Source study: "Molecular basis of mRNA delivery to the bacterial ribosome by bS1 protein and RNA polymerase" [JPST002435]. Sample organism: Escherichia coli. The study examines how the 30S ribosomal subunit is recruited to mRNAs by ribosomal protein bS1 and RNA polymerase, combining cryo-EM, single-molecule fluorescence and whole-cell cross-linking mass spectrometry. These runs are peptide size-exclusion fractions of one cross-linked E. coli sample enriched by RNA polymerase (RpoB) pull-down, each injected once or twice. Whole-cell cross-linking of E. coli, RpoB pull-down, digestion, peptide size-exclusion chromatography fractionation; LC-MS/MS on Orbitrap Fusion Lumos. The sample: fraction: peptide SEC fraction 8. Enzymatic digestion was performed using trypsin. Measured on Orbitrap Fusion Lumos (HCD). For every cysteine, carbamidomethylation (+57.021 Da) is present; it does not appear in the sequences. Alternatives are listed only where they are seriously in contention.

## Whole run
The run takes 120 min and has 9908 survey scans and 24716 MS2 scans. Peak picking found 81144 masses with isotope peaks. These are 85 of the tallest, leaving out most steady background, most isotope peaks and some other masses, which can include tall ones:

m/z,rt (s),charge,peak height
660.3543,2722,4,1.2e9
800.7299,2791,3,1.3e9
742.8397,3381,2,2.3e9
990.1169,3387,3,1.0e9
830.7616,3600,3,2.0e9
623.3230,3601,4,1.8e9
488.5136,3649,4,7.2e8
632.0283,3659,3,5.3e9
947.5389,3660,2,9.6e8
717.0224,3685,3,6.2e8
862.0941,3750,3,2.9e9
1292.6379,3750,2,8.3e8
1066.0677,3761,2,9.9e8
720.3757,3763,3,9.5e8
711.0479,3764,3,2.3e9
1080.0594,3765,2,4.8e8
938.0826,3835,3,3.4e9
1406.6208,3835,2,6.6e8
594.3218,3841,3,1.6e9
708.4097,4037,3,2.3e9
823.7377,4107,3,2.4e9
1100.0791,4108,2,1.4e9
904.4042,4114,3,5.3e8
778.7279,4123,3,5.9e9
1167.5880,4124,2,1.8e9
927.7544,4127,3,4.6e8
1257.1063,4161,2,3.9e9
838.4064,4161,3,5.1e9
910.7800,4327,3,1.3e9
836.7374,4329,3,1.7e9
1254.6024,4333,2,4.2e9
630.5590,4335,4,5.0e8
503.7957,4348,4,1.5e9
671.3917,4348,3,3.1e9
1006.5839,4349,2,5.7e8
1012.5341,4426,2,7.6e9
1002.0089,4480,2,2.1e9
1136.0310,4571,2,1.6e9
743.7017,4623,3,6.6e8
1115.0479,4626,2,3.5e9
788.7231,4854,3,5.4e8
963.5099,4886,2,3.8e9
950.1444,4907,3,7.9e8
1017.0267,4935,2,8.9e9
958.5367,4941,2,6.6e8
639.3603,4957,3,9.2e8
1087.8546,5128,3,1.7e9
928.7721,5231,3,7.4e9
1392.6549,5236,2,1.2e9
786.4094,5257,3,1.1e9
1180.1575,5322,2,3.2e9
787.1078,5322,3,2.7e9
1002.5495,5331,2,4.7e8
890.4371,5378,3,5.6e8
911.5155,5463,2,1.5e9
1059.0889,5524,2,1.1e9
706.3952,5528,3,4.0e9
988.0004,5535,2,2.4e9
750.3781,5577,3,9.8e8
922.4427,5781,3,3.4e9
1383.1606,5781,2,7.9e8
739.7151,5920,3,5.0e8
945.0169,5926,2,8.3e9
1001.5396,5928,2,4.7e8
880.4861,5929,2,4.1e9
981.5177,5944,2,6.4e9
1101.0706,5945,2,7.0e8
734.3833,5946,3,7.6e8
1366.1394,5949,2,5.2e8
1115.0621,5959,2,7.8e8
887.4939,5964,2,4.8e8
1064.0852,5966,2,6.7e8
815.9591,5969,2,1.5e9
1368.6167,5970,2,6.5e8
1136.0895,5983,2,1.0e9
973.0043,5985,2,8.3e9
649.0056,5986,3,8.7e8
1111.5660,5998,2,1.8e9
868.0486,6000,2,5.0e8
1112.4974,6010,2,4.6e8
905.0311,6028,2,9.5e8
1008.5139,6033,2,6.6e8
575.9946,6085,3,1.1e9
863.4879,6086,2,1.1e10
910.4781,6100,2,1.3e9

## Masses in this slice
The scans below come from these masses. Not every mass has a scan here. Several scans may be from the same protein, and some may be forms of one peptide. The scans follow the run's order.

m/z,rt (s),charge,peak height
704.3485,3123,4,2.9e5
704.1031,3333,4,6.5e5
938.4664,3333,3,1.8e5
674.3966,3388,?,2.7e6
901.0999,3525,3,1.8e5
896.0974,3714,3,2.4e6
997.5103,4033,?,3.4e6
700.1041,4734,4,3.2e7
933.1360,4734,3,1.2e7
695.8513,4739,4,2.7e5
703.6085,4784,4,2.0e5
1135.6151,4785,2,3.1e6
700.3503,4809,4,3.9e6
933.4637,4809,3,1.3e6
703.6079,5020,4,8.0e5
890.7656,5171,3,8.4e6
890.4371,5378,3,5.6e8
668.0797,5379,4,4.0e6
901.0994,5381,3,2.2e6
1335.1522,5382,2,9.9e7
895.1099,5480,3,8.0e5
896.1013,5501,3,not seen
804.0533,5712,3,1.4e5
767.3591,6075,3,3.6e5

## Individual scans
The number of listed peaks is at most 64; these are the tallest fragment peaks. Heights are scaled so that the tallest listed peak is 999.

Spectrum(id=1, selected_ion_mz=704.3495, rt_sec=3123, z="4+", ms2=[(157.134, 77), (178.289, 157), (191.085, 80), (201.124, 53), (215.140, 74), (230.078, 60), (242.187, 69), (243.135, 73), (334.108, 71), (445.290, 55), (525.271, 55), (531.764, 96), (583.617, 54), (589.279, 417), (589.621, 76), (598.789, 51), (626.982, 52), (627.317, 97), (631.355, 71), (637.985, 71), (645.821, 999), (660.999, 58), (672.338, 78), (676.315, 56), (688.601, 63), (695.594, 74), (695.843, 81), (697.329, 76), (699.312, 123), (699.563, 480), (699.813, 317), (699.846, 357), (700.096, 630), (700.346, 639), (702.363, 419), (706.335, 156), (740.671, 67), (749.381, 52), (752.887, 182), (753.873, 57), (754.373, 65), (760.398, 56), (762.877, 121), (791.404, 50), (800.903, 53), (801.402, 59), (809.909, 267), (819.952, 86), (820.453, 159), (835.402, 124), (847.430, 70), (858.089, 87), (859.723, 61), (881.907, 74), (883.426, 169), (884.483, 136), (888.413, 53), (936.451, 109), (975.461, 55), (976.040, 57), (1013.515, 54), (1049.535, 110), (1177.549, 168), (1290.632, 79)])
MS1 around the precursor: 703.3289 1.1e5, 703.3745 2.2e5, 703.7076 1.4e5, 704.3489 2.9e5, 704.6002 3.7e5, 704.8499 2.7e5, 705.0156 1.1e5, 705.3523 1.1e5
What each peak is: a2 = 215.140 | b2 = 243.135 | y4 = 445.290 | b8(2+) = 525.271 | y11(2+) = 531.764 | y12(2+) = 589.279 | b9(2+) = 598.789 | y18(3+) = 626.982 | y18(3+) isotope = 627.317 | y6 = 631.355 | y13(2+) = 645.821 | b5 = 672.338 | b11-H2O(2+) = 697.329 | parent-H2O(4+) = 699.846 | parent-NH3(4+) = 700.096 | parent-NH3(4+) isotope = 700.346 | y14(2+) = 702.363 | b11(2+) = 706.335 | y15(2+) = 752.887 | b12-H2O(2+) = 753.873 | b12-H2O(2+) isotope = 754.373 | y7 = 760.398 | b12(2+) = 762.877 | y16-H2O(2+) = 800.903 | y16-NH3(2+) = 801.402 | y16(2+) = 809.909 | b6 = 835.402 | y8 = 847.430 | y23(3+) = 858.089 | y17(2+) = 883.426 | b7 = 936.451 | b8 = 1049.535 | y12 = 1177.549 | y13 = 1290.632
Rank 1: IEKDWYTLM[+15.9949]NTIIN[+0.9840]GSASEADAARK
Confidence: very high

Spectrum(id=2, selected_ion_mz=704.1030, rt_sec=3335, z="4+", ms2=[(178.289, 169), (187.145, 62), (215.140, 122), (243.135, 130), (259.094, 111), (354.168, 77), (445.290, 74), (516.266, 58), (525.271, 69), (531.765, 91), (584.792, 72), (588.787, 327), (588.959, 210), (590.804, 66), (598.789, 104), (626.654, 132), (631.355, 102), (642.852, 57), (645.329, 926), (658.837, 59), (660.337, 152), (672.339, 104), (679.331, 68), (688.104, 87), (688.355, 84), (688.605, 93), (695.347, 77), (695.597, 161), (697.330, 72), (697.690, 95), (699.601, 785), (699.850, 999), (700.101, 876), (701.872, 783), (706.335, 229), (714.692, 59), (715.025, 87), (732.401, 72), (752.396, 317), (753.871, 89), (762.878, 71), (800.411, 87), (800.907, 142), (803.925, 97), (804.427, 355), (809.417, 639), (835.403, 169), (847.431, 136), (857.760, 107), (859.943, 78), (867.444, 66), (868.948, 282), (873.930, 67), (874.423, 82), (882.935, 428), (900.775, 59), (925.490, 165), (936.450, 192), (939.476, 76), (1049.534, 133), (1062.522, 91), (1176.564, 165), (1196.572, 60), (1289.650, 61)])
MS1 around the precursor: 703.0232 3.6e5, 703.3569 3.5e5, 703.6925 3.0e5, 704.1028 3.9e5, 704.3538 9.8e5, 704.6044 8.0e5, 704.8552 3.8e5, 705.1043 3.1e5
Relative to scan 1, the neutral mass is about 0.99 Da lighter. The peaks in common include that scan's b8(2+), b9(2+), b11(2+), b12(2+), y4, y6, y8 and y11(2+). Moved by the same mass, divided by the ion's charge: that scan's y12 to 1176.564, y12(2+) to 588.787, y13 to 1289.650, y13(2+) to 645.329, y14(2+) to 701.872.
What each peak is: a2 = 215.140 | b2 = 243.135 | y4 = 445.290 | b8-H2O(2+) = 516.266 | b8(2+) = 525.271 | y11(2+) = 531.765 | y12(2+) = 588.787 | y17(3+) = 588.959 | b9(2+) = 598.789 | y18(3+) = 626.654 | y6 = 631.355 | y13(2+) = 645.329 | y19(3+) = 660.337 | b5 = 672.339 | parent-CH4SO(4+) = 688.104 | parent-CH4SO(4+) isotope = 688.355 | parent-CH4SO(4+) 2nd isotope = 688.605 | b11-H2O(2+) = 697.330 | parent-H2O(4+) = 699.601 | parent-NH3(4+) = 699.850 | parent-NH3(4+) isotope = 700.101 | y14(2+) = 701.872 | b11(2+) = 706.335 | y20(3+) = 714.692 | y20(3+) isotope = 715.025 | y15(2+) = 752.396 | b12-H2O(2+) = 753.871 | b12(2+) = 762.878 | y16-H2O(2+) = 800.411 | y16-NH3(2+) = 800.907 | y16(2+) = 809.417 | b6 = 835.403 | y8 = 847.431 | y23(3+) = 857.760 | b14-H2O(2+) = 867.444 | y17-H2O(2+) = 873.930 | y17-NH3(2+) = 874.423 | y17(2+) = 882.935 | y24(3+) = 900.775 | b7 = 936.450 | y18(2+) = 939.476 | b8 = 1049.534 | y11 = 1062.522 | y12 = 1176.564 | b9 = 1196.572 | y13 = 1289.650
Rank 1: IEKDWYTLM[+15.9949]NTIINGSASEADAARK
Confidence: very high

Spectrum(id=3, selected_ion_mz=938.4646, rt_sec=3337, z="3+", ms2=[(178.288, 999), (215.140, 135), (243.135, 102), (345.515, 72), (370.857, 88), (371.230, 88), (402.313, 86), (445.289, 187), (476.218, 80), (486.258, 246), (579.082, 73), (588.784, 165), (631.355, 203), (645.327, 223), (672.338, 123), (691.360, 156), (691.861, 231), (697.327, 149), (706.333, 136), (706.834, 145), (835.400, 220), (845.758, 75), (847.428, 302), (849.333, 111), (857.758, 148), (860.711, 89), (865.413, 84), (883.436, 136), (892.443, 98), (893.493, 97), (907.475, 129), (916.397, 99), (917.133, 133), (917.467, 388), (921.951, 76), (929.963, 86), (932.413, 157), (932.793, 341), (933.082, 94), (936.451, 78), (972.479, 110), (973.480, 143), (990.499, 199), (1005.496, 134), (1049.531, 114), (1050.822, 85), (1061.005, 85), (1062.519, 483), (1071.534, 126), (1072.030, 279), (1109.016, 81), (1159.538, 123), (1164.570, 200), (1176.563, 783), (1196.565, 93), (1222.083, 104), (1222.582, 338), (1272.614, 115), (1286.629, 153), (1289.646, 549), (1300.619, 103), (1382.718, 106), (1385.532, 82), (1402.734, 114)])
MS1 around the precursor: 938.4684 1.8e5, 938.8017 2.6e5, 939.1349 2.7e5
Same neutral mass as scan 2, in a different charge state and at about the same time. The peaks in common include scan 2's y6, y8, y11, y12, y12(2+), y13, y13(2+) and y23(3+).
What each peak is: a2 = 215.140 | b2 = 243.135 | b3 = 371.230 | y4 = 445.289 | int(TLM[+15.9949]N) = 476.218 | b4 = 486.258 | y12(2+) = 588.784 | y6 = 631.355 | y13(2+) = 645.327 | b5 = 672.338 | b11-H2O(2+) = 697.327 | b11(2+) = 706.333 | b11(2+) isotope = 706.834 | b6 = 835.400 | y8 = 847.428 | y23(3+) = 857.758 | parent-CH4SO(3+) = 917.133 | parent-CH4SO(3+) isotope = 917.467 | parent-NH3(3+) = 932.793 | b7 = 936.451 | y10 = 1005.496 | b8 = 1049.531 | y11 = 1062.519 | y20(2+) = 1071.534 | y20(2+) isotope = 1072.030 | y12-NH3 = 1159.538 | y21(2+) = 1164.570 | y12 = 1176.563 | b9 = 1196.565 | y22(2+) = 1222.083 | y13-NH3 = 1272.614 | y13 = 1289.646 | y14 = 1402.734
Rank 1: IEKDWYTLM[+15.9949]NTIINGSASEADAARK
Confidence: very high

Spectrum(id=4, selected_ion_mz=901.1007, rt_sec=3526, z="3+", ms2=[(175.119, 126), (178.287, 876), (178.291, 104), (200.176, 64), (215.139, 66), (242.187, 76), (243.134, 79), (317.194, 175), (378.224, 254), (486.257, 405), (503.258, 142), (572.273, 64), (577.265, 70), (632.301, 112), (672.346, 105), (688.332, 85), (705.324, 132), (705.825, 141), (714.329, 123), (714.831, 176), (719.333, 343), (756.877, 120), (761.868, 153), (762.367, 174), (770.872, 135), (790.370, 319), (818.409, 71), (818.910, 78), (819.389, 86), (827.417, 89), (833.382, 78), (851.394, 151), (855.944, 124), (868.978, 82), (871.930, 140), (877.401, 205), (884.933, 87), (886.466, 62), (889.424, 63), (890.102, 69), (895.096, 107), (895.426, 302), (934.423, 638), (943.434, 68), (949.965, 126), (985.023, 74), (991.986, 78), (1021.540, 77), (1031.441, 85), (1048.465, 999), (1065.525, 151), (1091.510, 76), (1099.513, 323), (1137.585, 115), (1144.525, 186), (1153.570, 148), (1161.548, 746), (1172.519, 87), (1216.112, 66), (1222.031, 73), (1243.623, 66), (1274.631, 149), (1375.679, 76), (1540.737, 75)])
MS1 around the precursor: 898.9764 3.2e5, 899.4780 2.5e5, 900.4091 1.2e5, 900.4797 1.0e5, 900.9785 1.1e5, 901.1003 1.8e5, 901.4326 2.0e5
What each peak is: y1 = 175.119 | a2 = 215.139 | b2 = 243.134 | y3 = 317.194 | b4 = 486.257 | y5 = 503.258 | y12-H2O(2+) = 572.273 | y6 = 632.301 | b5 = 688.332 | b11-H2O(2+) = 705.324 | b11-H2O(2+) isotope = 705.825 | b11(2+) = 714.329 | b11(2+) isotope = 714.831 | y7 = 719.333 | b12-H2O(2+) = 761.868 | b12-H2O(2+) isotope = 762.367 | b12(2+) = 770.872 | y8 = 790.370 | b13-H2O(2+) = 818.409 | b13-H2O(2+) isotope = 818.910 | b13(2+) = 827.417 | b6-H2O = 833.382 | b6 = 851.394 | y9 = 877.401 | parent-H2O(3+) = 895.096 | parent-NH3(3+) = 895.426 | y10 = 934.423 | b17(2+) = 991.986 | y11-NH3 = 1031.441 | y11 = 1048.465 | b8 = 1065.525 | b19-NH3(2+) = 1091.510 | y20-H2O(2+) = 1099.513 | y12-NH3 = 1144.525 | y12 = 1161.548 | y13 = 1274.631 | y14 = 1375.679 | b12 = 1540.737
Rank 1: IEKDW[+15.9949]YTLM[+15.9949]NTIINGSASEADAAR
Confidence: moderate

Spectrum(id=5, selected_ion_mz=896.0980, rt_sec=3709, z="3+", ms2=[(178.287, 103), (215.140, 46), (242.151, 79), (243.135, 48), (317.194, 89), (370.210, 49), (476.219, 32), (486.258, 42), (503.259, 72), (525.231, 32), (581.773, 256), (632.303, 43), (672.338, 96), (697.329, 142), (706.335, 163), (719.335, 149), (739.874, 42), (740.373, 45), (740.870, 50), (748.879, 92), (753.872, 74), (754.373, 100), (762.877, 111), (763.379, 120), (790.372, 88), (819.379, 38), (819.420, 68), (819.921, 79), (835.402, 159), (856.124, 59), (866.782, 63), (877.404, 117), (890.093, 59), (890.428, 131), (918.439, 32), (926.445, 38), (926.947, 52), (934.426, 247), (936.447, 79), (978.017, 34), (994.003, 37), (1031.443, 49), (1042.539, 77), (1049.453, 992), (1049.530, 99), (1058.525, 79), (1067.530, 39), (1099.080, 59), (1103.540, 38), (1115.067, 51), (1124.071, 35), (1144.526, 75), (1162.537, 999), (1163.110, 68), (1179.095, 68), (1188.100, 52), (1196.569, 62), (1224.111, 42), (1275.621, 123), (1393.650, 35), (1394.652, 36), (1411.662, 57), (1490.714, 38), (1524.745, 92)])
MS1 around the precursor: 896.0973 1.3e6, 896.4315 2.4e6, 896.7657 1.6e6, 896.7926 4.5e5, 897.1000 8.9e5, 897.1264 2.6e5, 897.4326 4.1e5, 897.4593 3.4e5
Relative to scan 1, the neutral mass is about 128.10 Da lighter. Recurring here: scan 1's b2, b5, b6, b7, b8, b11(2+) and b12(2+). Shifted by that mass: that scan's y4 to 317.194 (y3 here), y6 to 503.259 (y5 here), y7 to 632.303 (y6 here), y8 to 719.335 (y7 here), y12 to 1049.453 (y11 here).
What each peak is: a2 = 215.140 | b2 = 243.135 | y3 = 317.194 | int(TLM[+15.9949]N) = 476.219 | b4 = 486.258 | y5 = 503.259 | y11(2+) = 525.231 | y12(2+) = 581.773 | y6 = 632.303 | b5 = 672.338 | b11-H2O(2+) = 697.329 | b11(2+) = 706.335 | y7 = 719.335 | b12-H2O(2+) = 753.872 | b12-H2O(2+) isotope = 754.373 | b12(2+) = 762.877 | b12(2+) isotope = 763.379 | y8 = 790.372 | y16(2+) = 819.379 | b13(2+) = 819.420 | b13(2+) isotope = 819.921 | b6 = 835.402 | y9 = 877.404 | parent-H2O(3+) = 890.093 | parent-NH3(3+) = 890.428 | b7-H2O = 918.439 | y18(2+) = 926.445 | y18(2+) isotope = 926.947 | y10 = 934.426 | b7 = 936.447 | y11-H2O = 1031.443 | y11 = 1049.453 | b8 = 1049.530 | y12-H2O = 1144.526 | y12 = 1162.537 | b9 = 1196.569 | y13 = 1275.621 | b11-H2O = 1393.650 | b11-H2O isotope = 1394.652 | b11 = 1411.662 | y15 = 1490.714 | b12 = 1524.745
Rank 1: IEKDWYTLM[+15.9949]NTIIN[+0.9840]GSASEADAAR
Confidence: very high

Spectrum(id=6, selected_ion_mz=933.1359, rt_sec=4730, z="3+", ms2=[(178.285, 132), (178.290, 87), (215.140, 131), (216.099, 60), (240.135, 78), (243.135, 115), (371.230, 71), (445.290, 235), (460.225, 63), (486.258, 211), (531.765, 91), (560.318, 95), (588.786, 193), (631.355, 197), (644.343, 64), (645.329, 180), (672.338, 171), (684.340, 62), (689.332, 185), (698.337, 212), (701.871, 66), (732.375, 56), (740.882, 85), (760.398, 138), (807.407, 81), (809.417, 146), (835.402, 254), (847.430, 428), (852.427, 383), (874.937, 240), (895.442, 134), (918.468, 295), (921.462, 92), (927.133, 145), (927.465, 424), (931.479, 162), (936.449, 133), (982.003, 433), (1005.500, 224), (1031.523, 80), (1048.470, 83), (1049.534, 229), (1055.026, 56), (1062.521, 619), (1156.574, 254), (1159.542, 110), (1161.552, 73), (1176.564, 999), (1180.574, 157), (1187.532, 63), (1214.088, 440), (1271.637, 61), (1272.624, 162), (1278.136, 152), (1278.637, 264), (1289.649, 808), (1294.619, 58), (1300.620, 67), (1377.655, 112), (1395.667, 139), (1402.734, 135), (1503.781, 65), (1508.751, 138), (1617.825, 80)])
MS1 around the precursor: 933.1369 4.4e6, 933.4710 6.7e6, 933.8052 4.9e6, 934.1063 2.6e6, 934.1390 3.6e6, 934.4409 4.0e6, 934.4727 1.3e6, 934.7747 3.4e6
Against scan 3, this peptide measures about 15.99 Da lighter. The peaks in common include scan 3's y8, y10, y11, y12, y12(2+), y13, y13(2+) and y14. Shifted by that mass, divided by the ion's charge: scan 3's b9 to 1180.574, b11(2+) to 698.337, y21(2+) to 1156.574, y22(2+) to 1214.088, y23(3+) to 852.427.
What each peak is: a2 = 215.140 | int(NT) = 216.099 | b2 = 243.135 | b3 = 371.230 | y4 = 445.290 | int(TLMN) = 460.225 | b4 = 486.258 | y11(2+) = 531.765 | y5 = 560.318 | y12(2+) = 588.786 | y6 = 631.355 | a5 = 644.343 | y13(2+) = 645.329 | b5 = 672.338 | b11-H2O(2+) = 689.332 | b11(2+) = 698.337 | y14(2+) = 701.871 | y7 = 760.398 | a6 = 807.407 | y16(2+) = 809.417 | b6 = 835.402 | y8 = 847.430 | y23(3+) = 852.427 | y17(2+) = 874.937 | y24(3+) = 895.442 | y9 = 918.468 | parent-H2O(3+) = 927.133 | parent-NH3(3+) = 927.465 | y18(2+) = 931.479 | b7 = 936.449 | y19(2+) = 982.003 | y10 = 1005.500 | b8-H2O = 1031.523 | b8 = 1049.534 | y20-NH3(2+) = 1055.026 | y11 = 1062.521 | y21(2+) = 1156.574 | y12-NH3 = 1159.542 | y12 = 1176.564 | b9 = 1180.574 | y22(2+) = 1214.088 | y13-H2O = 1271.637 | y13-NH3 = 1272.624 | y23(2+) = 1278.136 | y23(2+) isotope = 1278.637 | y13 = 1289.649 | b10 = 1294.619 | b11-H2O = 1377.655 | b11 = 1395.667 | y14 = 1402.734 | y15 = 1503.781 | b12 = 1508.751 | y16 = 1617.825
Rank 1: IEKDWYTLMNTIINGSASEADAARK
Confidence: very high

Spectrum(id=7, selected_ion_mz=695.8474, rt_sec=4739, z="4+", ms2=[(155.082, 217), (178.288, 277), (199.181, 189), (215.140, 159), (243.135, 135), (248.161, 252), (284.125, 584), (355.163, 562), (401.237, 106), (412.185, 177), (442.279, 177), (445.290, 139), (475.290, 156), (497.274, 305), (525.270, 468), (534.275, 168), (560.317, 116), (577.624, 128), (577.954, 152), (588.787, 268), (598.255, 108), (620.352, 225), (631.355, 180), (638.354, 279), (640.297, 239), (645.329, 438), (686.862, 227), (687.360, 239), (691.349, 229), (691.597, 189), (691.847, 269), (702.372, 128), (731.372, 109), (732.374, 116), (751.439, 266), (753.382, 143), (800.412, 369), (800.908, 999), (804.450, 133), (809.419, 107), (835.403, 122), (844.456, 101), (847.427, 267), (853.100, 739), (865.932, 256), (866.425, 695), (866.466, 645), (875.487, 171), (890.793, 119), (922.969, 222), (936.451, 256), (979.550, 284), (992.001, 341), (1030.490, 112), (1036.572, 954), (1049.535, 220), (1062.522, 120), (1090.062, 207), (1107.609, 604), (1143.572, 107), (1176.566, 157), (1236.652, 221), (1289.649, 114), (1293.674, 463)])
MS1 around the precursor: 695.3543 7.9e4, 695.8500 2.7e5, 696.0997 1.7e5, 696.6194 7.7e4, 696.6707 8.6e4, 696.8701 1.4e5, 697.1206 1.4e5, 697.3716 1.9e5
Compared with scan 6, the neutral mass is about 17.03 Da lighter. The peaks in common include that scan's y5, y6, y8, y11, y12, y12(2+), y13 and y13(2+). Moved by the same mass, divided by the ion's charge: that scan's y16(2+) to 800.908, y17(2+) to 866.425, y18(2+) to 922.969.
What each peak is: a2 = 215.140 | b2 = 243.135 | y4 = 445.290 | b8(2+) = 525.270 | y16(3+) = 534.275 | y5 = 560.317 | y17(3+) = 577.954 | y12(2+) = 588.787 | y6 = 631.355 | y13(2+) = 645.329 | parent-H2O(4+) = 691.349 | parent-NH3(4+) = 691.597 | parent-NH3(4+) isotope = 691.847 | y16(2+) = 800.908 | b6 = 835.403 | y8 = 847.427 | y17(2+) = 866.425 | y18(2+) = 922.969 | b7 = 936.451 | b8 = 1049.535 | y11 = 1062.522 | y12 = 1176.566 | y13 = 1289.649
Rank 1: IEKDWYTLMN[-17.0265]TIINGSASEADAARK
Confidence: moderate

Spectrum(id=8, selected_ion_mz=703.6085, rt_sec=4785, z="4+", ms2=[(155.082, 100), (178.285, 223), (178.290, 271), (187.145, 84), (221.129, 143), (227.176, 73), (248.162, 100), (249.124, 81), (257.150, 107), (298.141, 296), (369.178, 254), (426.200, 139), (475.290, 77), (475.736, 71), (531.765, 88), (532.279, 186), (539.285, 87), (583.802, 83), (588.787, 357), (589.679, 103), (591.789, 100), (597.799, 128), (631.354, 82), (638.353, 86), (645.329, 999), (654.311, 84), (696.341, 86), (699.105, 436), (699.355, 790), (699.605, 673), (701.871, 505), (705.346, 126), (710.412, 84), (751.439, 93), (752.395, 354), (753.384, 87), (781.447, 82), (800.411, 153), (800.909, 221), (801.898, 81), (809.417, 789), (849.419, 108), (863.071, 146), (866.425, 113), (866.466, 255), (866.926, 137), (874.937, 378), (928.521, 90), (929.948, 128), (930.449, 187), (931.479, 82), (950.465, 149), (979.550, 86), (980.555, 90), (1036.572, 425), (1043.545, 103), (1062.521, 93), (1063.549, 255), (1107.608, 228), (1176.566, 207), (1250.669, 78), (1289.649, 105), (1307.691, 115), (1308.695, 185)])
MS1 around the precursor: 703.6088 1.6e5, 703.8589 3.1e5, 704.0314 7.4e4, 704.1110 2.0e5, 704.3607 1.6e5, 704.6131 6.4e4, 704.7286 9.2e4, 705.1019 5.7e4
What each peak is: int(II) = 227.176 | b2 = 257.150 | b7(2+) = 475.736 | y11(2+) = 531.765 | b8(2+) = 532.279 | y12(2+) = 588.787 | b9(2+) = 597.799 | y6 = 631.354 | y13(2+) = 645.329 | b11-H2O(2+) = 696.341 | parent-H2O(4+) = 699.105 | parent-NH3(4+) = 699.355 | parent-NH3(4+) isotope = 699.605 | y14(2+) = 701.871 | b11(2+) = 705.346 | y15(2+) = 752.395 | y16-H2O(2+) = 800.411 | y16-NH3(2+) = 800.909 | y16(2+) = 809.417 | b6 = 849.419 | y17-NH3(2+) = 866.425 | y17-NH3(2+) isotope = 866.926 | y17(2+) = 874.937 | y18(2+) = 931.479 | b7 = 950.465 | y11 = 1062.521 | b8 = 1063.549 | y12 = 1176.566 | y13 = 1289.649
Rank 1: IE[+14.0157]KDWYTLMNTIINGSASEADAARK
Confidence: very low

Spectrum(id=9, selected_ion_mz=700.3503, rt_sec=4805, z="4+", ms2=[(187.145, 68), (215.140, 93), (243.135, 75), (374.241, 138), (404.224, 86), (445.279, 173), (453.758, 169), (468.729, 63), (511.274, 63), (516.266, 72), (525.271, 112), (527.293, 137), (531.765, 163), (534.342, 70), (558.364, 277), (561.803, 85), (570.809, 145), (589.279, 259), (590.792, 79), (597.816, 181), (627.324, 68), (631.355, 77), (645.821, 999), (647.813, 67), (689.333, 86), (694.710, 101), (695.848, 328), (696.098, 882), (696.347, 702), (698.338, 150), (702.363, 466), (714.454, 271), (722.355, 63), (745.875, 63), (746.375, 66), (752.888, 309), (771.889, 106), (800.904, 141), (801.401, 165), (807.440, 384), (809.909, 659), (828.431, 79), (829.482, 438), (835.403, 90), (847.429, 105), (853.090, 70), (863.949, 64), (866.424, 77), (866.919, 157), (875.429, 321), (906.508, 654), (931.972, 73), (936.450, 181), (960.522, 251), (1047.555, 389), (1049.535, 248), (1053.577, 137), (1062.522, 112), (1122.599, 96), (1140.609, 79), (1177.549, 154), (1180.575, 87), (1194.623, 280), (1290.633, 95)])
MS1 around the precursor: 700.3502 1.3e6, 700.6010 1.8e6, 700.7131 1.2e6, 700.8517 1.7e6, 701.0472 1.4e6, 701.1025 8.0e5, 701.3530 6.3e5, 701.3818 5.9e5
Compared with scan 6, the neutral mass is about 0.99 Da heavier. Recurring here: that scan's b7, b8, b9, b11(2+), y6, y8, y11 and y11(2+). Shifted by that mass, divided by the ion's charge: scan 6's y12 to 1177.549, y12(2+) to 589.279, y13 to 1290.633, y13(2+) to 645.821, y14(2+) to 702.363.
What each peak is: a2 = 215.140 | b2 = 243.135 | b7(2+) = 468.729 | b8-H2O(2+) = 516.266 | b8(2+) = 525.271 | y11(2+) = 531.765 | y12(2+) = 589.279 | b9(2+) = 590.792 | y6 = 631.355 | y13(2+) = 645.821 | b10(2+) = 647.813 | b11-H2O(2+) = 689.333 | parent-H2O(4+) = 695.848 | parent-NH3(4+) = 696.098 | parent-NH3(4+) isotope = 696.347 | b11(2+) = 698.338 | y14(2+) = 702.363 | b12-H2O(2+) = 745.875 | b12-H2O(2+) isotope = 746.375 | y15(2+) = 752.888 | y16-H2O(2+) = 800.904 | y16-NH3(2+) = 801.401 | y16(2+) = 809.909 | b6 = 835.403 | y8 = 847.429 | y17-H2O(2+) = 866.424 | y17-NH3(2+) = 866.919 | y17(2+) = 875.429 | y18(2+) = 931.972 | b7 = 936.450 | b8 = 1049.535 | y11 = 1062.522 | y12 = 1177.549 | b9 = 1180.575 | y13 = 1290.633
Rank 1: IEKDWYTLMNTIIN[+0.9840]GSASEADAARK
Confidence: very high

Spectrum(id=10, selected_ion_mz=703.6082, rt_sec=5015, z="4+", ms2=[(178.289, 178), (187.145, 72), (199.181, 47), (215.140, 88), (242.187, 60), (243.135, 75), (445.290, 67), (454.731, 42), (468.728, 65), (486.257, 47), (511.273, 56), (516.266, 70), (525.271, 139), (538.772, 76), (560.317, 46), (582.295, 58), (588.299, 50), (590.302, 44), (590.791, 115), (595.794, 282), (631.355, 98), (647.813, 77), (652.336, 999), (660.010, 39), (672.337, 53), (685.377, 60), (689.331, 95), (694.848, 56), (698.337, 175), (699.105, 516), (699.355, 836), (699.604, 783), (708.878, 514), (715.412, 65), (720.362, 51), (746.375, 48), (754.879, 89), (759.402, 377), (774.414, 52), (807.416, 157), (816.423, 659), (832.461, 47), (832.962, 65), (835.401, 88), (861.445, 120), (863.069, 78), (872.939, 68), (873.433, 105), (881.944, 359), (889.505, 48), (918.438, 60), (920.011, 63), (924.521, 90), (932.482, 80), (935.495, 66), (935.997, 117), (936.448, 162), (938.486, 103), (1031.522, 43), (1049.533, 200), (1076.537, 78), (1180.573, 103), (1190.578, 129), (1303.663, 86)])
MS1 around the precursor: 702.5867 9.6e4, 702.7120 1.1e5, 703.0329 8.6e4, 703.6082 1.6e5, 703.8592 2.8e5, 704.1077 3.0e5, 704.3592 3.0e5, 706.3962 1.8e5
Compared with scan 6, this peptide measures about 14.02 Da heavier. Recurring here: that scan's b6, b7, b8, b9, b11(2+), y4, y5 and y6. Shifted by that mass, divided by the ion's charge: that scan's y7 to 774.414, y8 to 861.445, y9 to 932.482, y11 to 1076.537, y11(2+) to 538.772.
What each peak is: a2 = 215.140 | b2 = 243.135 | y4 = 445.290 | b7(2+) = 468.728 | b4 = 486.257 | b8-H2O(2+) = 516.266 | b8(2+) = 525.271 | y11(2+) = 538.772 | y5 = 560.317 | y17(3+) = 588.299 | b9(2+) = 590.791 | y12(2+) = 595.794 | y6 = 631.355 | b10(2+) = 647.813 | y13(2+) = 652.336 | b5 = 672.337 | b11-H2O(2+) = 689.331 | b11(2+) = 698.337 | parent-H2O(4+) = 699.105 | parent-NH3(4+) = 699.355 | parent-NH3(4+) isotope = 699.604 | y14(2+) = 708.878 | b12(2+) = 754.879 | y15(2+) = 759.402 | y7 = 774.414 | y16-H2O(2+) = 807.416 | y16(2+) = 816.423 | b6 = 835.401 | y8 = 861.445 | y17-H2O(2+) = 872.939 | y17-NH3(2+) = 873.433 | y17(2+) = 881.944 | b7-H2O = 918.438 | y9 = 932.482 | b7 = 936.448 | y18(2+) = 938.486 | b8-H2O = 1031.522 | b8 = 1049.533 | y11 = 1076.537 | b9 = 1180.573 | y12 = 1190.578 | y13 = 1303.663
Rank 1: IEKDWYTLMNTIINGSASE[+14.0157]ADAARK
Confidence: high

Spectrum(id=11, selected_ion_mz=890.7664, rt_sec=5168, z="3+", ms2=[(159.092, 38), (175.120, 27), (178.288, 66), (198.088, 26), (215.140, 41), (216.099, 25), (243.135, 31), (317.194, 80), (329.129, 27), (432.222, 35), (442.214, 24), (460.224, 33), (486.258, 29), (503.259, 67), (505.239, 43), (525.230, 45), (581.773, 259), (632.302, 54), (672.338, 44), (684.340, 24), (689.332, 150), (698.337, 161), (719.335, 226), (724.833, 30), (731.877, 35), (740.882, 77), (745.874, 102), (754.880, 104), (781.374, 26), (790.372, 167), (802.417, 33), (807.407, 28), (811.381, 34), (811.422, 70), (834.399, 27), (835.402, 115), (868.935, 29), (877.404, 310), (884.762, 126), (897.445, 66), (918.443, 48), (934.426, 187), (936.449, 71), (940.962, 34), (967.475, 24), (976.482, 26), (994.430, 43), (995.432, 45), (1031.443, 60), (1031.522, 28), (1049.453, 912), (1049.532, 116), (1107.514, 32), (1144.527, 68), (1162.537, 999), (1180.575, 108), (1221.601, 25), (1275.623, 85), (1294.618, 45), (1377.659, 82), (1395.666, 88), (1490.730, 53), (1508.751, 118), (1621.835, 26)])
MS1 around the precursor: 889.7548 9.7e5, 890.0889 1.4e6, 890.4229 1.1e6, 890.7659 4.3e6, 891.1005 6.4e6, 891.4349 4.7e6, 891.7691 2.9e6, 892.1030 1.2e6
Compared with scan 5, this peptide measures about 15.99 Da lighter. Recurring here: scan 5's y8, y9, y10, y11, y11(2+), y12, y12(2+) and y13. Shifted by that mass, divided by the ion's charge: that scan's b9 to 1180.575, b11 to 1395.666, b11(2+) to 698.337, b12 to 1508.751, b12(2+) to 754.880.
What each peak is: Imm-W = 159.092 | y1 = 175.120 | int(NT-H2O) = 198.088 | a2 = 215.140 | int(NT) = 216.099 | b2 = 243.135 | y3 = 317.194 | y4 = 432.222 | int(TLMN) = 460.224 | b4 = 486.258 | y5 = 503.259 | y11(2+) = 525.230 | y12(2+) = 581.773 | y6 = 632.302 | b5 = 672.338 | b11-H2O(2+) = 689.332 | b11(2+) = 698.337 | y7 = 719.335 | b12-H2O(2+) = 745.874 | b12(2+) = 754.880 | y8 = 790.372 | b13-H2O(2+) = 802.417 | a6 = 807.407 | y16(2+) = 811.381 | b13(2+) = 811.422 | b6 = 835.402 | b14(2+) = 868.935 | y9 = 877.404 | parent-H2O(3+) = 884.762 | b15(2+) = 897.445 | y18(2+) = 918.443 | y10 = 934.426 | b7 = 936.449 | b16(2+) = 940.962 | b17-H2O(2+) = 967.475 | b17(2+) = 976.482 | y11-H2O = 1031.443 | b8-H2O = 1031.522 | y11 = 1049.453 | b8 = 1049.532 | y12-H2O = 1144.527 | y12 = 1162.537 | b9 = 1180.575 | y13 = 1275.623 | b10 = 1294.618 | b11-H2O = 1377.659 | b11 = 1395.666 | b12 = 1508.751 | b13 = 1621.835
Rank 1: IEKDWYTLMNTIIN[+0.9840]GSASEADAAR
Confidence: very high

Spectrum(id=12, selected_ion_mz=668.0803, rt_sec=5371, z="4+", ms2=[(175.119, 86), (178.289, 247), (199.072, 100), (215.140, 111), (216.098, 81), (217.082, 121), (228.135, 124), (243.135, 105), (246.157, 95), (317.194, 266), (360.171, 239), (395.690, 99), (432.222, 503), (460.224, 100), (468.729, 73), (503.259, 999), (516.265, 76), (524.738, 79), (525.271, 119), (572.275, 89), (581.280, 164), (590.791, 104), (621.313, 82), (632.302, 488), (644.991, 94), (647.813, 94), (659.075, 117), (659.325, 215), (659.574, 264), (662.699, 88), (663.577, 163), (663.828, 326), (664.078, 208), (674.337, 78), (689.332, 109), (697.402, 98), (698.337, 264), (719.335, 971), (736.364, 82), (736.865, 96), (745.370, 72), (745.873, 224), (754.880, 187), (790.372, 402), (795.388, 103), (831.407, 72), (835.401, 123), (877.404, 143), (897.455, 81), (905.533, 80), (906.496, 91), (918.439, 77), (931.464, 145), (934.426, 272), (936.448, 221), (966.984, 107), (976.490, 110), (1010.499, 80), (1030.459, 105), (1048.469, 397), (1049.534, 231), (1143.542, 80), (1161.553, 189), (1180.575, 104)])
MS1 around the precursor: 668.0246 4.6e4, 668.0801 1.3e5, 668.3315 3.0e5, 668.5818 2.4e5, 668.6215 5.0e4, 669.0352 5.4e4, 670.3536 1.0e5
Relative to scan 11, the neutral mass is about 0.99 Da lighter. Recurring here: that scan's y3, y4, y5, y6, y7, y8, y9 and y10. Shifted by that mass, divided by the ion's charge: scan 11's y11 to 1048.469, y11(2+) to 524.738, y12 to 1161.553, y12(2+) to 581.280.
What each peak is: y1 = 175.119 | int(SE-H2O) = 199.072 | a2 = 215.140 | int(NT) = 216.098 | int(SE) = 217.082 | int(IN) = 228.135 | b2 = 243.135 | y2 = 246.157 | y3 = 317.194 | y7(2+) = 360.171 | y8(2+) = 395.690 | y4 = 432.222 | int(TLMN) = 460.224 | b7(2+) = 468.729 | y5 = 503.259 | b8-H2O(2+) = 516.265 | y11(2+) = 524.738 | b8(2+) = 525.271 | y12-H2O(2+) = 572.275 | y12(2+) = 581.280 | b9(2+) = 590.791 | y6 = 632.302 | b10(2+) = 647.813 | parent-H2O(4+) = 663.577 | parent-NH3(4+) = 663.828 | parent-NH3(4+) isotope = 664.078 | b11-H2O(2+) = 689.332 | b11(2+) = 698.337 | y7 = 719.335 | y15-H2O(2+) = 736.364 | y15-H2O(2+) isotope = 736.865 | y15(2+) = 745.370 | b12-H2O(2+) = 745.873 | b12(2+) = 754.880 | y8 = 790.372 | b6 = 835.401 | y9 = 877.404 | b7-H2O = 918.439 | b16-H2O(2+) = 931.464 | y10 = 934.426 | b7 = 936.448 | b17-H2O(2+) = 966.984 | b18-H2O(2+) = 1010.499 | y11-H2O = 1030.459 | y11 = 1048.469 | b8 = 1049.534 | y12-H2O = 1143.542 | y12 = 1161.553 | b9 = 1180.575
Rank 1: IEKDWYTLMNTIINGSASEADAAR
Confidence: very high

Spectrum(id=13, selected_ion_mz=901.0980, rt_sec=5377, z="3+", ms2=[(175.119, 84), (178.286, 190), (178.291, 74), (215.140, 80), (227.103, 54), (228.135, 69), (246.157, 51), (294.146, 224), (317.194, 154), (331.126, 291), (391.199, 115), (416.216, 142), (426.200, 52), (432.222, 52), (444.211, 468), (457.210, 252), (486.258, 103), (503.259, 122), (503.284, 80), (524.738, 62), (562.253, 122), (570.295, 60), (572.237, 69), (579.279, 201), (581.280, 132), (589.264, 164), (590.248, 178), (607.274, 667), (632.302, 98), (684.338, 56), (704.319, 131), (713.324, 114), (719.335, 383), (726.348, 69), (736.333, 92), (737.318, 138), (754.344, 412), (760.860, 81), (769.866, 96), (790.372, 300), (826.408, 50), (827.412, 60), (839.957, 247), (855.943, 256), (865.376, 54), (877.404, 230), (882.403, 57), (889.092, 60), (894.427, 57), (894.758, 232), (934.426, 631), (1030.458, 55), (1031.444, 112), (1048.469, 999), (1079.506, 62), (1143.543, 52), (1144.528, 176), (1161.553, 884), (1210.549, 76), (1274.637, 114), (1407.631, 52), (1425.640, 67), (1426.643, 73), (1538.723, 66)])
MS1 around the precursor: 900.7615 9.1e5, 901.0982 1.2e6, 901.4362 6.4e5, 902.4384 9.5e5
Against scan 12, this peptide measures about 31.98 Da heavier. Shared peaks include scan 12's y7, y8, y9, y10, y11, y11(2+), y12 and y12(2+).
What each peak is: y1 = 175.119 | a2 = 215.140 | int(IN) = 228.135 | y2 = 246.157 | y3 = 317.194 | y4 = 432.222 | b4 = 486.258 | y5 = 503.259 | y11(2+) = 524.738 | y12(2+) = 581.280 | y6 = 632.302 | y7 = 719.335 | y8 = 790.372 | b13(2+) = 827.412 | y9 = 877.404 | y10 = 934.426 | y11-H2O = 1030.458 | y11-NH3 = 1031.444 | y11 = 1048.469 | y12-H2O = 1143.543 | y12-NH3 = 1144.528 | y12 = 1161.553 | y13 = 1274.637
Rank 1: IEKDW[+31.9898]YTLMNTIINGSASEADAAR
Confidence: high

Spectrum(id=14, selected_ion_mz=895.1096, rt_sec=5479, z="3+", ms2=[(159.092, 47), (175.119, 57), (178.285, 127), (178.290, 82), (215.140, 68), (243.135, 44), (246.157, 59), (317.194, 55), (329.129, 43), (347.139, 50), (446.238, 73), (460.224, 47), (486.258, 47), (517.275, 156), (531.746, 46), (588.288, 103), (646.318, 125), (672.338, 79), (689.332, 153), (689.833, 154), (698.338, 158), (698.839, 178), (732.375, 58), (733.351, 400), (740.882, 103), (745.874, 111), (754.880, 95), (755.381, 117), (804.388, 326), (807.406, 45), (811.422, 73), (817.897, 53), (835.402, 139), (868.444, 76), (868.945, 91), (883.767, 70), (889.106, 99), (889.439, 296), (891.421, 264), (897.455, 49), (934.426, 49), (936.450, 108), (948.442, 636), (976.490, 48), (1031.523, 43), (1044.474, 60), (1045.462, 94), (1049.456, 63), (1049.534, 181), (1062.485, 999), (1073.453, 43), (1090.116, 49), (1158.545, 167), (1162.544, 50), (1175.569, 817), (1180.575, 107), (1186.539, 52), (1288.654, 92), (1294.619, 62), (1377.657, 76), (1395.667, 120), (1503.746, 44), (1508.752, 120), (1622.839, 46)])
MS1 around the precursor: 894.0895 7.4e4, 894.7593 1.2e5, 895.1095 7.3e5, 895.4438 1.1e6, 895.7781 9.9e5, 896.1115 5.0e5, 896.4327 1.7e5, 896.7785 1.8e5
What each peak is: none
Rank 1: unidentified

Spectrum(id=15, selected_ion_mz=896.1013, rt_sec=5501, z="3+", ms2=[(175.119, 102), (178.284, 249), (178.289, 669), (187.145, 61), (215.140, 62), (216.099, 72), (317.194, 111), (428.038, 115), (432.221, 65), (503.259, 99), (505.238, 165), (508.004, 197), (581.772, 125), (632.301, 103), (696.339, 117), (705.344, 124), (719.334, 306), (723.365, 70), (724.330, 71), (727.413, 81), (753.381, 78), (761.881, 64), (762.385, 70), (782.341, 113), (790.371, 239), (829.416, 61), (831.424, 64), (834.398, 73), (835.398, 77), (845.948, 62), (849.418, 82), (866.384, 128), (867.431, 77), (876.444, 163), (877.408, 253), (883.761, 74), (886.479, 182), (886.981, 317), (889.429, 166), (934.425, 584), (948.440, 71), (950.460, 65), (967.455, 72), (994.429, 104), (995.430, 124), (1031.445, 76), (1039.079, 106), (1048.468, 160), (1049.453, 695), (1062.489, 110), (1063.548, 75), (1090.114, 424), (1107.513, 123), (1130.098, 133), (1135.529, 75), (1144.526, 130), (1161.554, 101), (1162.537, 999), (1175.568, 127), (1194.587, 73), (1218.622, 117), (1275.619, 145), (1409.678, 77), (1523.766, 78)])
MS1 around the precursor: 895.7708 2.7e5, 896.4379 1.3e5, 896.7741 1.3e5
The same precursor as scan 5, but 30 min later. The peaks in common include that scan's y7, y8, y9, y10, y11, y12, y12(2+) and y13.
What each peak is: y1 = 175.119 | a2 = 215.140 | int(NT) = 216.099 | y3 = 317.194 | y4 = 432.221 | y5 = 503.259 | y12(2+) = 581.772 | y6 = 632.301 | y7 = 719.334 | y8 = 790.371 | b6 = 835.398 | y9 = 877.408 | y10 = 934.425 | y11-H2O = 1031.445 | y11 = 1049.453 | y12-H2O = 1144.526 | y12 = 1162.537 | y13 = 1275.619
Rank 1: IEKDWYTLM[+15.9949]NTIIN[+0.9840]GSASEADAAR
Confidence: high

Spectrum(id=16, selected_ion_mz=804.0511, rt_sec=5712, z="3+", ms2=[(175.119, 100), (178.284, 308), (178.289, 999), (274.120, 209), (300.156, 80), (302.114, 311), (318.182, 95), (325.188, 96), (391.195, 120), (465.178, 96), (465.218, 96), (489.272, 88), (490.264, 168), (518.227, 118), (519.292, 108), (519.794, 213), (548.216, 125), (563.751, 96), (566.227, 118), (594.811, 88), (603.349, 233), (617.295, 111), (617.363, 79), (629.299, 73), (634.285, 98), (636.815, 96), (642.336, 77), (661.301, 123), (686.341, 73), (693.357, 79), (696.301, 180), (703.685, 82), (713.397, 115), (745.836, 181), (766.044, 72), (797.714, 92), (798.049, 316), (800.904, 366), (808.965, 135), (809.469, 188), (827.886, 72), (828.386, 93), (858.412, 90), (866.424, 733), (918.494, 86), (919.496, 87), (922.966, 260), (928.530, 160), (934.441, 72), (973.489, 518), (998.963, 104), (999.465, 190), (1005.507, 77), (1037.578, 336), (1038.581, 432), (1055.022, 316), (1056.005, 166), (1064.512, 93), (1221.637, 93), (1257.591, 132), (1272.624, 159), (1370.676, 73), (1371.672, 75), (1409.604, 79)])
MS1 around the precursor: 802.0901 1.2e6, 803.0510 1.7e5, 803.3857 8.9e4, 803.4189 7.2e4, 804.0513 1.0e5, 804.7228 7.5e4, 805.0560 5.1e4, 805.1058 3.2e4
What each peak is: a2 = 274.120 | b2 = 302.114 | b3 = 465.178 | b4-H2O = 548.216 | b4 = 566.227 | y13(2+) = 636.815 | b5-H2O = 661.301 | y14(2+) = 693.357 | y20(3+) = 703.685 | parent-H2O(3+) = 798.049 | y16(2+) = 800.904 | y17(2+) = 866.424 | y18(2+) = 922.966 | y19(2+) = 973.489 | y10 = 1005.507 | y20(2+) = 1055.022 | y13 = 1272.624
Rank 1: DWYTLMNTIIN[-17.0265]GSASEADAARK
Confidence: very low

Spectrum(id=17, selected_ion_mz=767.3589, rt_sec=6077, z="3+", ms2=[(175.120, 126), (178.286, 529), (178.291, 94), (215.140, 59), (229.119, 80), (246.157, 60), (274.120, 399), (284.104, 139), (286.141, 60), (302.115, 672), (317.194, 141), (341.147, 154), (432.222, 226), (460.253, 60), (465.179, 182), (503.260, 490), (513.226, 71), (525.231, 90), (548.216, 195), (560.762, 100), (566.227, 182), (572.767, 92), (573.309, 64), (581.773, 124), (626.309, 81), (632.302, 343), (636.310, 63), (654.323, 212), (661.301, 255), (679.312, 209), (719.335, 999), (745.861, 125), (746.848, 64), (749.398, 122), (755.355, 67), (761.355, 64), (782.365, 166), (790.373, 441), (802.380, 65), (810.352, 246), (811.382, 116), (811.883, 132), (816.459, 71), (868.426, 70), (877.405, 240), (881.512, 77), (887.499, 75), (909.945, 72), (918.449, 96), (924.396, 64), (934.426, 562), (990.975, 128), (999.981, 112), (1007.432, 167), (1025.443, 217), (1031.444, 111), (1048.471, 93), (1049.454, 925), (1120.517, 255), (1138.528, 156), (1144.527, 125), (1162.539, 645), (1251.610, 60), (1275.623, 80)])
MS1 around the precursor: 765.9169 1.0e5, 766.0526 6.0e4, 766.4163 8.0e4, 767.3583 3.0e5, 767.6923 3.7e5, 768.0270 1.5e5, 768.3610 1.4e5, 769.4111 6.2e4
Compared with scan 11, the neutral mass is about 370.22 Da lighter. Shared peaks include that scan's y10, y11, y11(2+), y12, y12(2+), y13, y16(2+) and y18(2+). Shifted by that mass: scan 11's b5 to 302.115 (b2 here), b6 to 465.179 (b3 here), b7 to 566.227 (b4 here), b8 to 679.312 (b5 here), b9 to 810.352 (b6 here).
What each peak is: y1 = 175.120 | int(TL) = 215.140 | int(IN[+0.9840]) = 229.119 | y2 = 246.157 | a2 = 274.120 | b2-H2O = 284.104 | int(IN[+0.9840]G) = 286.141 | b2 = 302.115 | y3 = 317.194 | y4 = 432.222 | b3 = 465.179 | y5 = 503.260 | y11(2+) = 525.231 | b4-H2O = 548.216 | b4 = 566.227 | y12-H2O(2+) = 572.767 | y12(2+) = 581.773 | y6 = 632.302 | b5-H2O = 661.301 | b5 = 679.312 | y7 = 719.335 | y15(2+) = 745.861 | parent-H2O(3+) = 761.355 | y8 = 790.373 | y16-H2O(2+) = 802.380 | b6 = 810.352 | y16(2+) = 811.382 | y16(2+) isotope = 811.883 | y9 = 877.405 | y18(2+) = 918.449 | b7 = 924.396 | y10 = 934.426 | y19-H2O(2+) = 990.975 | y19(2+) = 999.981 | b8-H2O = 1007.432 | b8 = 1025.443 | y11-H2O = 1031.444 | y11 = 1049.454 | b9-H2O = 1120.517 | b9 = 1138.528 | y12-H2O = 1144.527 | y12 = 1162.539 | b10 = 1251.610 | y13 = 1275.623
Rank 1: DWYTLMNTIIN[+0.9840]GSASEADAAR
Confidence: very high

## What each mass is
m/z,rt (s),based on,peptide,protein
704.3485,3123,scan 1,IEKDWYTLM[+15.9949]NTIIN[+0.9840]GSASEADAARK,sspA
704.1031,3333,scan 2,IEKDWYTLM[+15.9949]NTIINGSASEADAARK,sspA
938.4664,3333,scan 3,IEKDWYTLM[+15.9949]NTIINGSASEADAARK,sspA
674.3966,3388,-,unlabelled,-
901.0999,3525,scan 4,IEKDW[+15.9949]YTLM[+15.9949]NTIINGSASEADAAR (uncertain),"sspA, if the peptide is right"
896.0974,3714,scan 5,IEKDWYTLM[+15.9949]NTIIN[+0.9840]GSASEADAAR,sspA
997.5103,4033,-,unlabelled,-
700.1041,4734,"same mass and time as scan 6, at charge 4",IEKDWYTLMNTIINGSASEADAARK,sspA
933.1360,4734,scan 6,IEKDWYTLMNTIINGSASEADAARK,sspA
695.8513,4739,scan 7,IEKDWYTLMN[-17.0265]TIINGSASEADAARK (uncertain),"sspA, if the peptide is right"
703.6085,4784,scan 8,IE[+14.0157]KDWYTLMNTIINGSASEADAARK (only a guess),"sspA, if the peptide is right"
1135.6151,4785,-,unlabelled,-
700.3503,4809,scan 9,IEKDWYTLMNTIIN[+0.9840]GSASEADAARK,sspA
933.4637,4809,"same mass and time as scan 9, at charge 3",IEKDWYTLMNTIIN[+0.9840]GSASEADAARK,sspA
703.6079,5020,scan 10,IEKDWYTLMNTIINGSASE[+14.0157]ADAARK,sspA
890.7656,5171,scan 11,IEKDWYTLMNTIIN[+0.9840]GSASEADAAR,sspA
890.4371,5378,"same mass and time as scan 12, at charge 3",IEKDWYTLMNTIINGSASEADAAR,sspA
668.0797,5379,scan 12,IEKDWYTLMNTIINGSASEADAAR,sspA
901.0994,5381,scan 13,IEKDW[+31.9898]YTLMNTIINGSASEADAAR,sspA
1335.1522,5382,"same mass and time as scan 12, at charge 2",IEKDWYTLMNTIINGSASEADAAR,sspA
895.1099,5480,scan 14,unlabelled,-
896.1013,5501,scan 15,IEKDWYTLM[+15.9949]NTIIN[+0.9840]GSASEADAAR,sspA
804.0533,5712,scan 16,DWYTLMNTIIN[-17.0265]GSASEADAARK (only a guess),"sspA, if the peptide is right"
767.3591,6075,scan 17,DWYTLMNTIIN[+0.9840]GSASEADAAR,sspA

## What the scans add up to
- Scans 1, 2, 3, 5, 6, 9, 10, 11, 12, 13, 15 and 17: 3 peptides of Stringent starvation protein A (sspA, P0ACA5). These scans cover residues 106-130 of its 212 residues. Scans 4, 7, 8 and 16 may belong here too.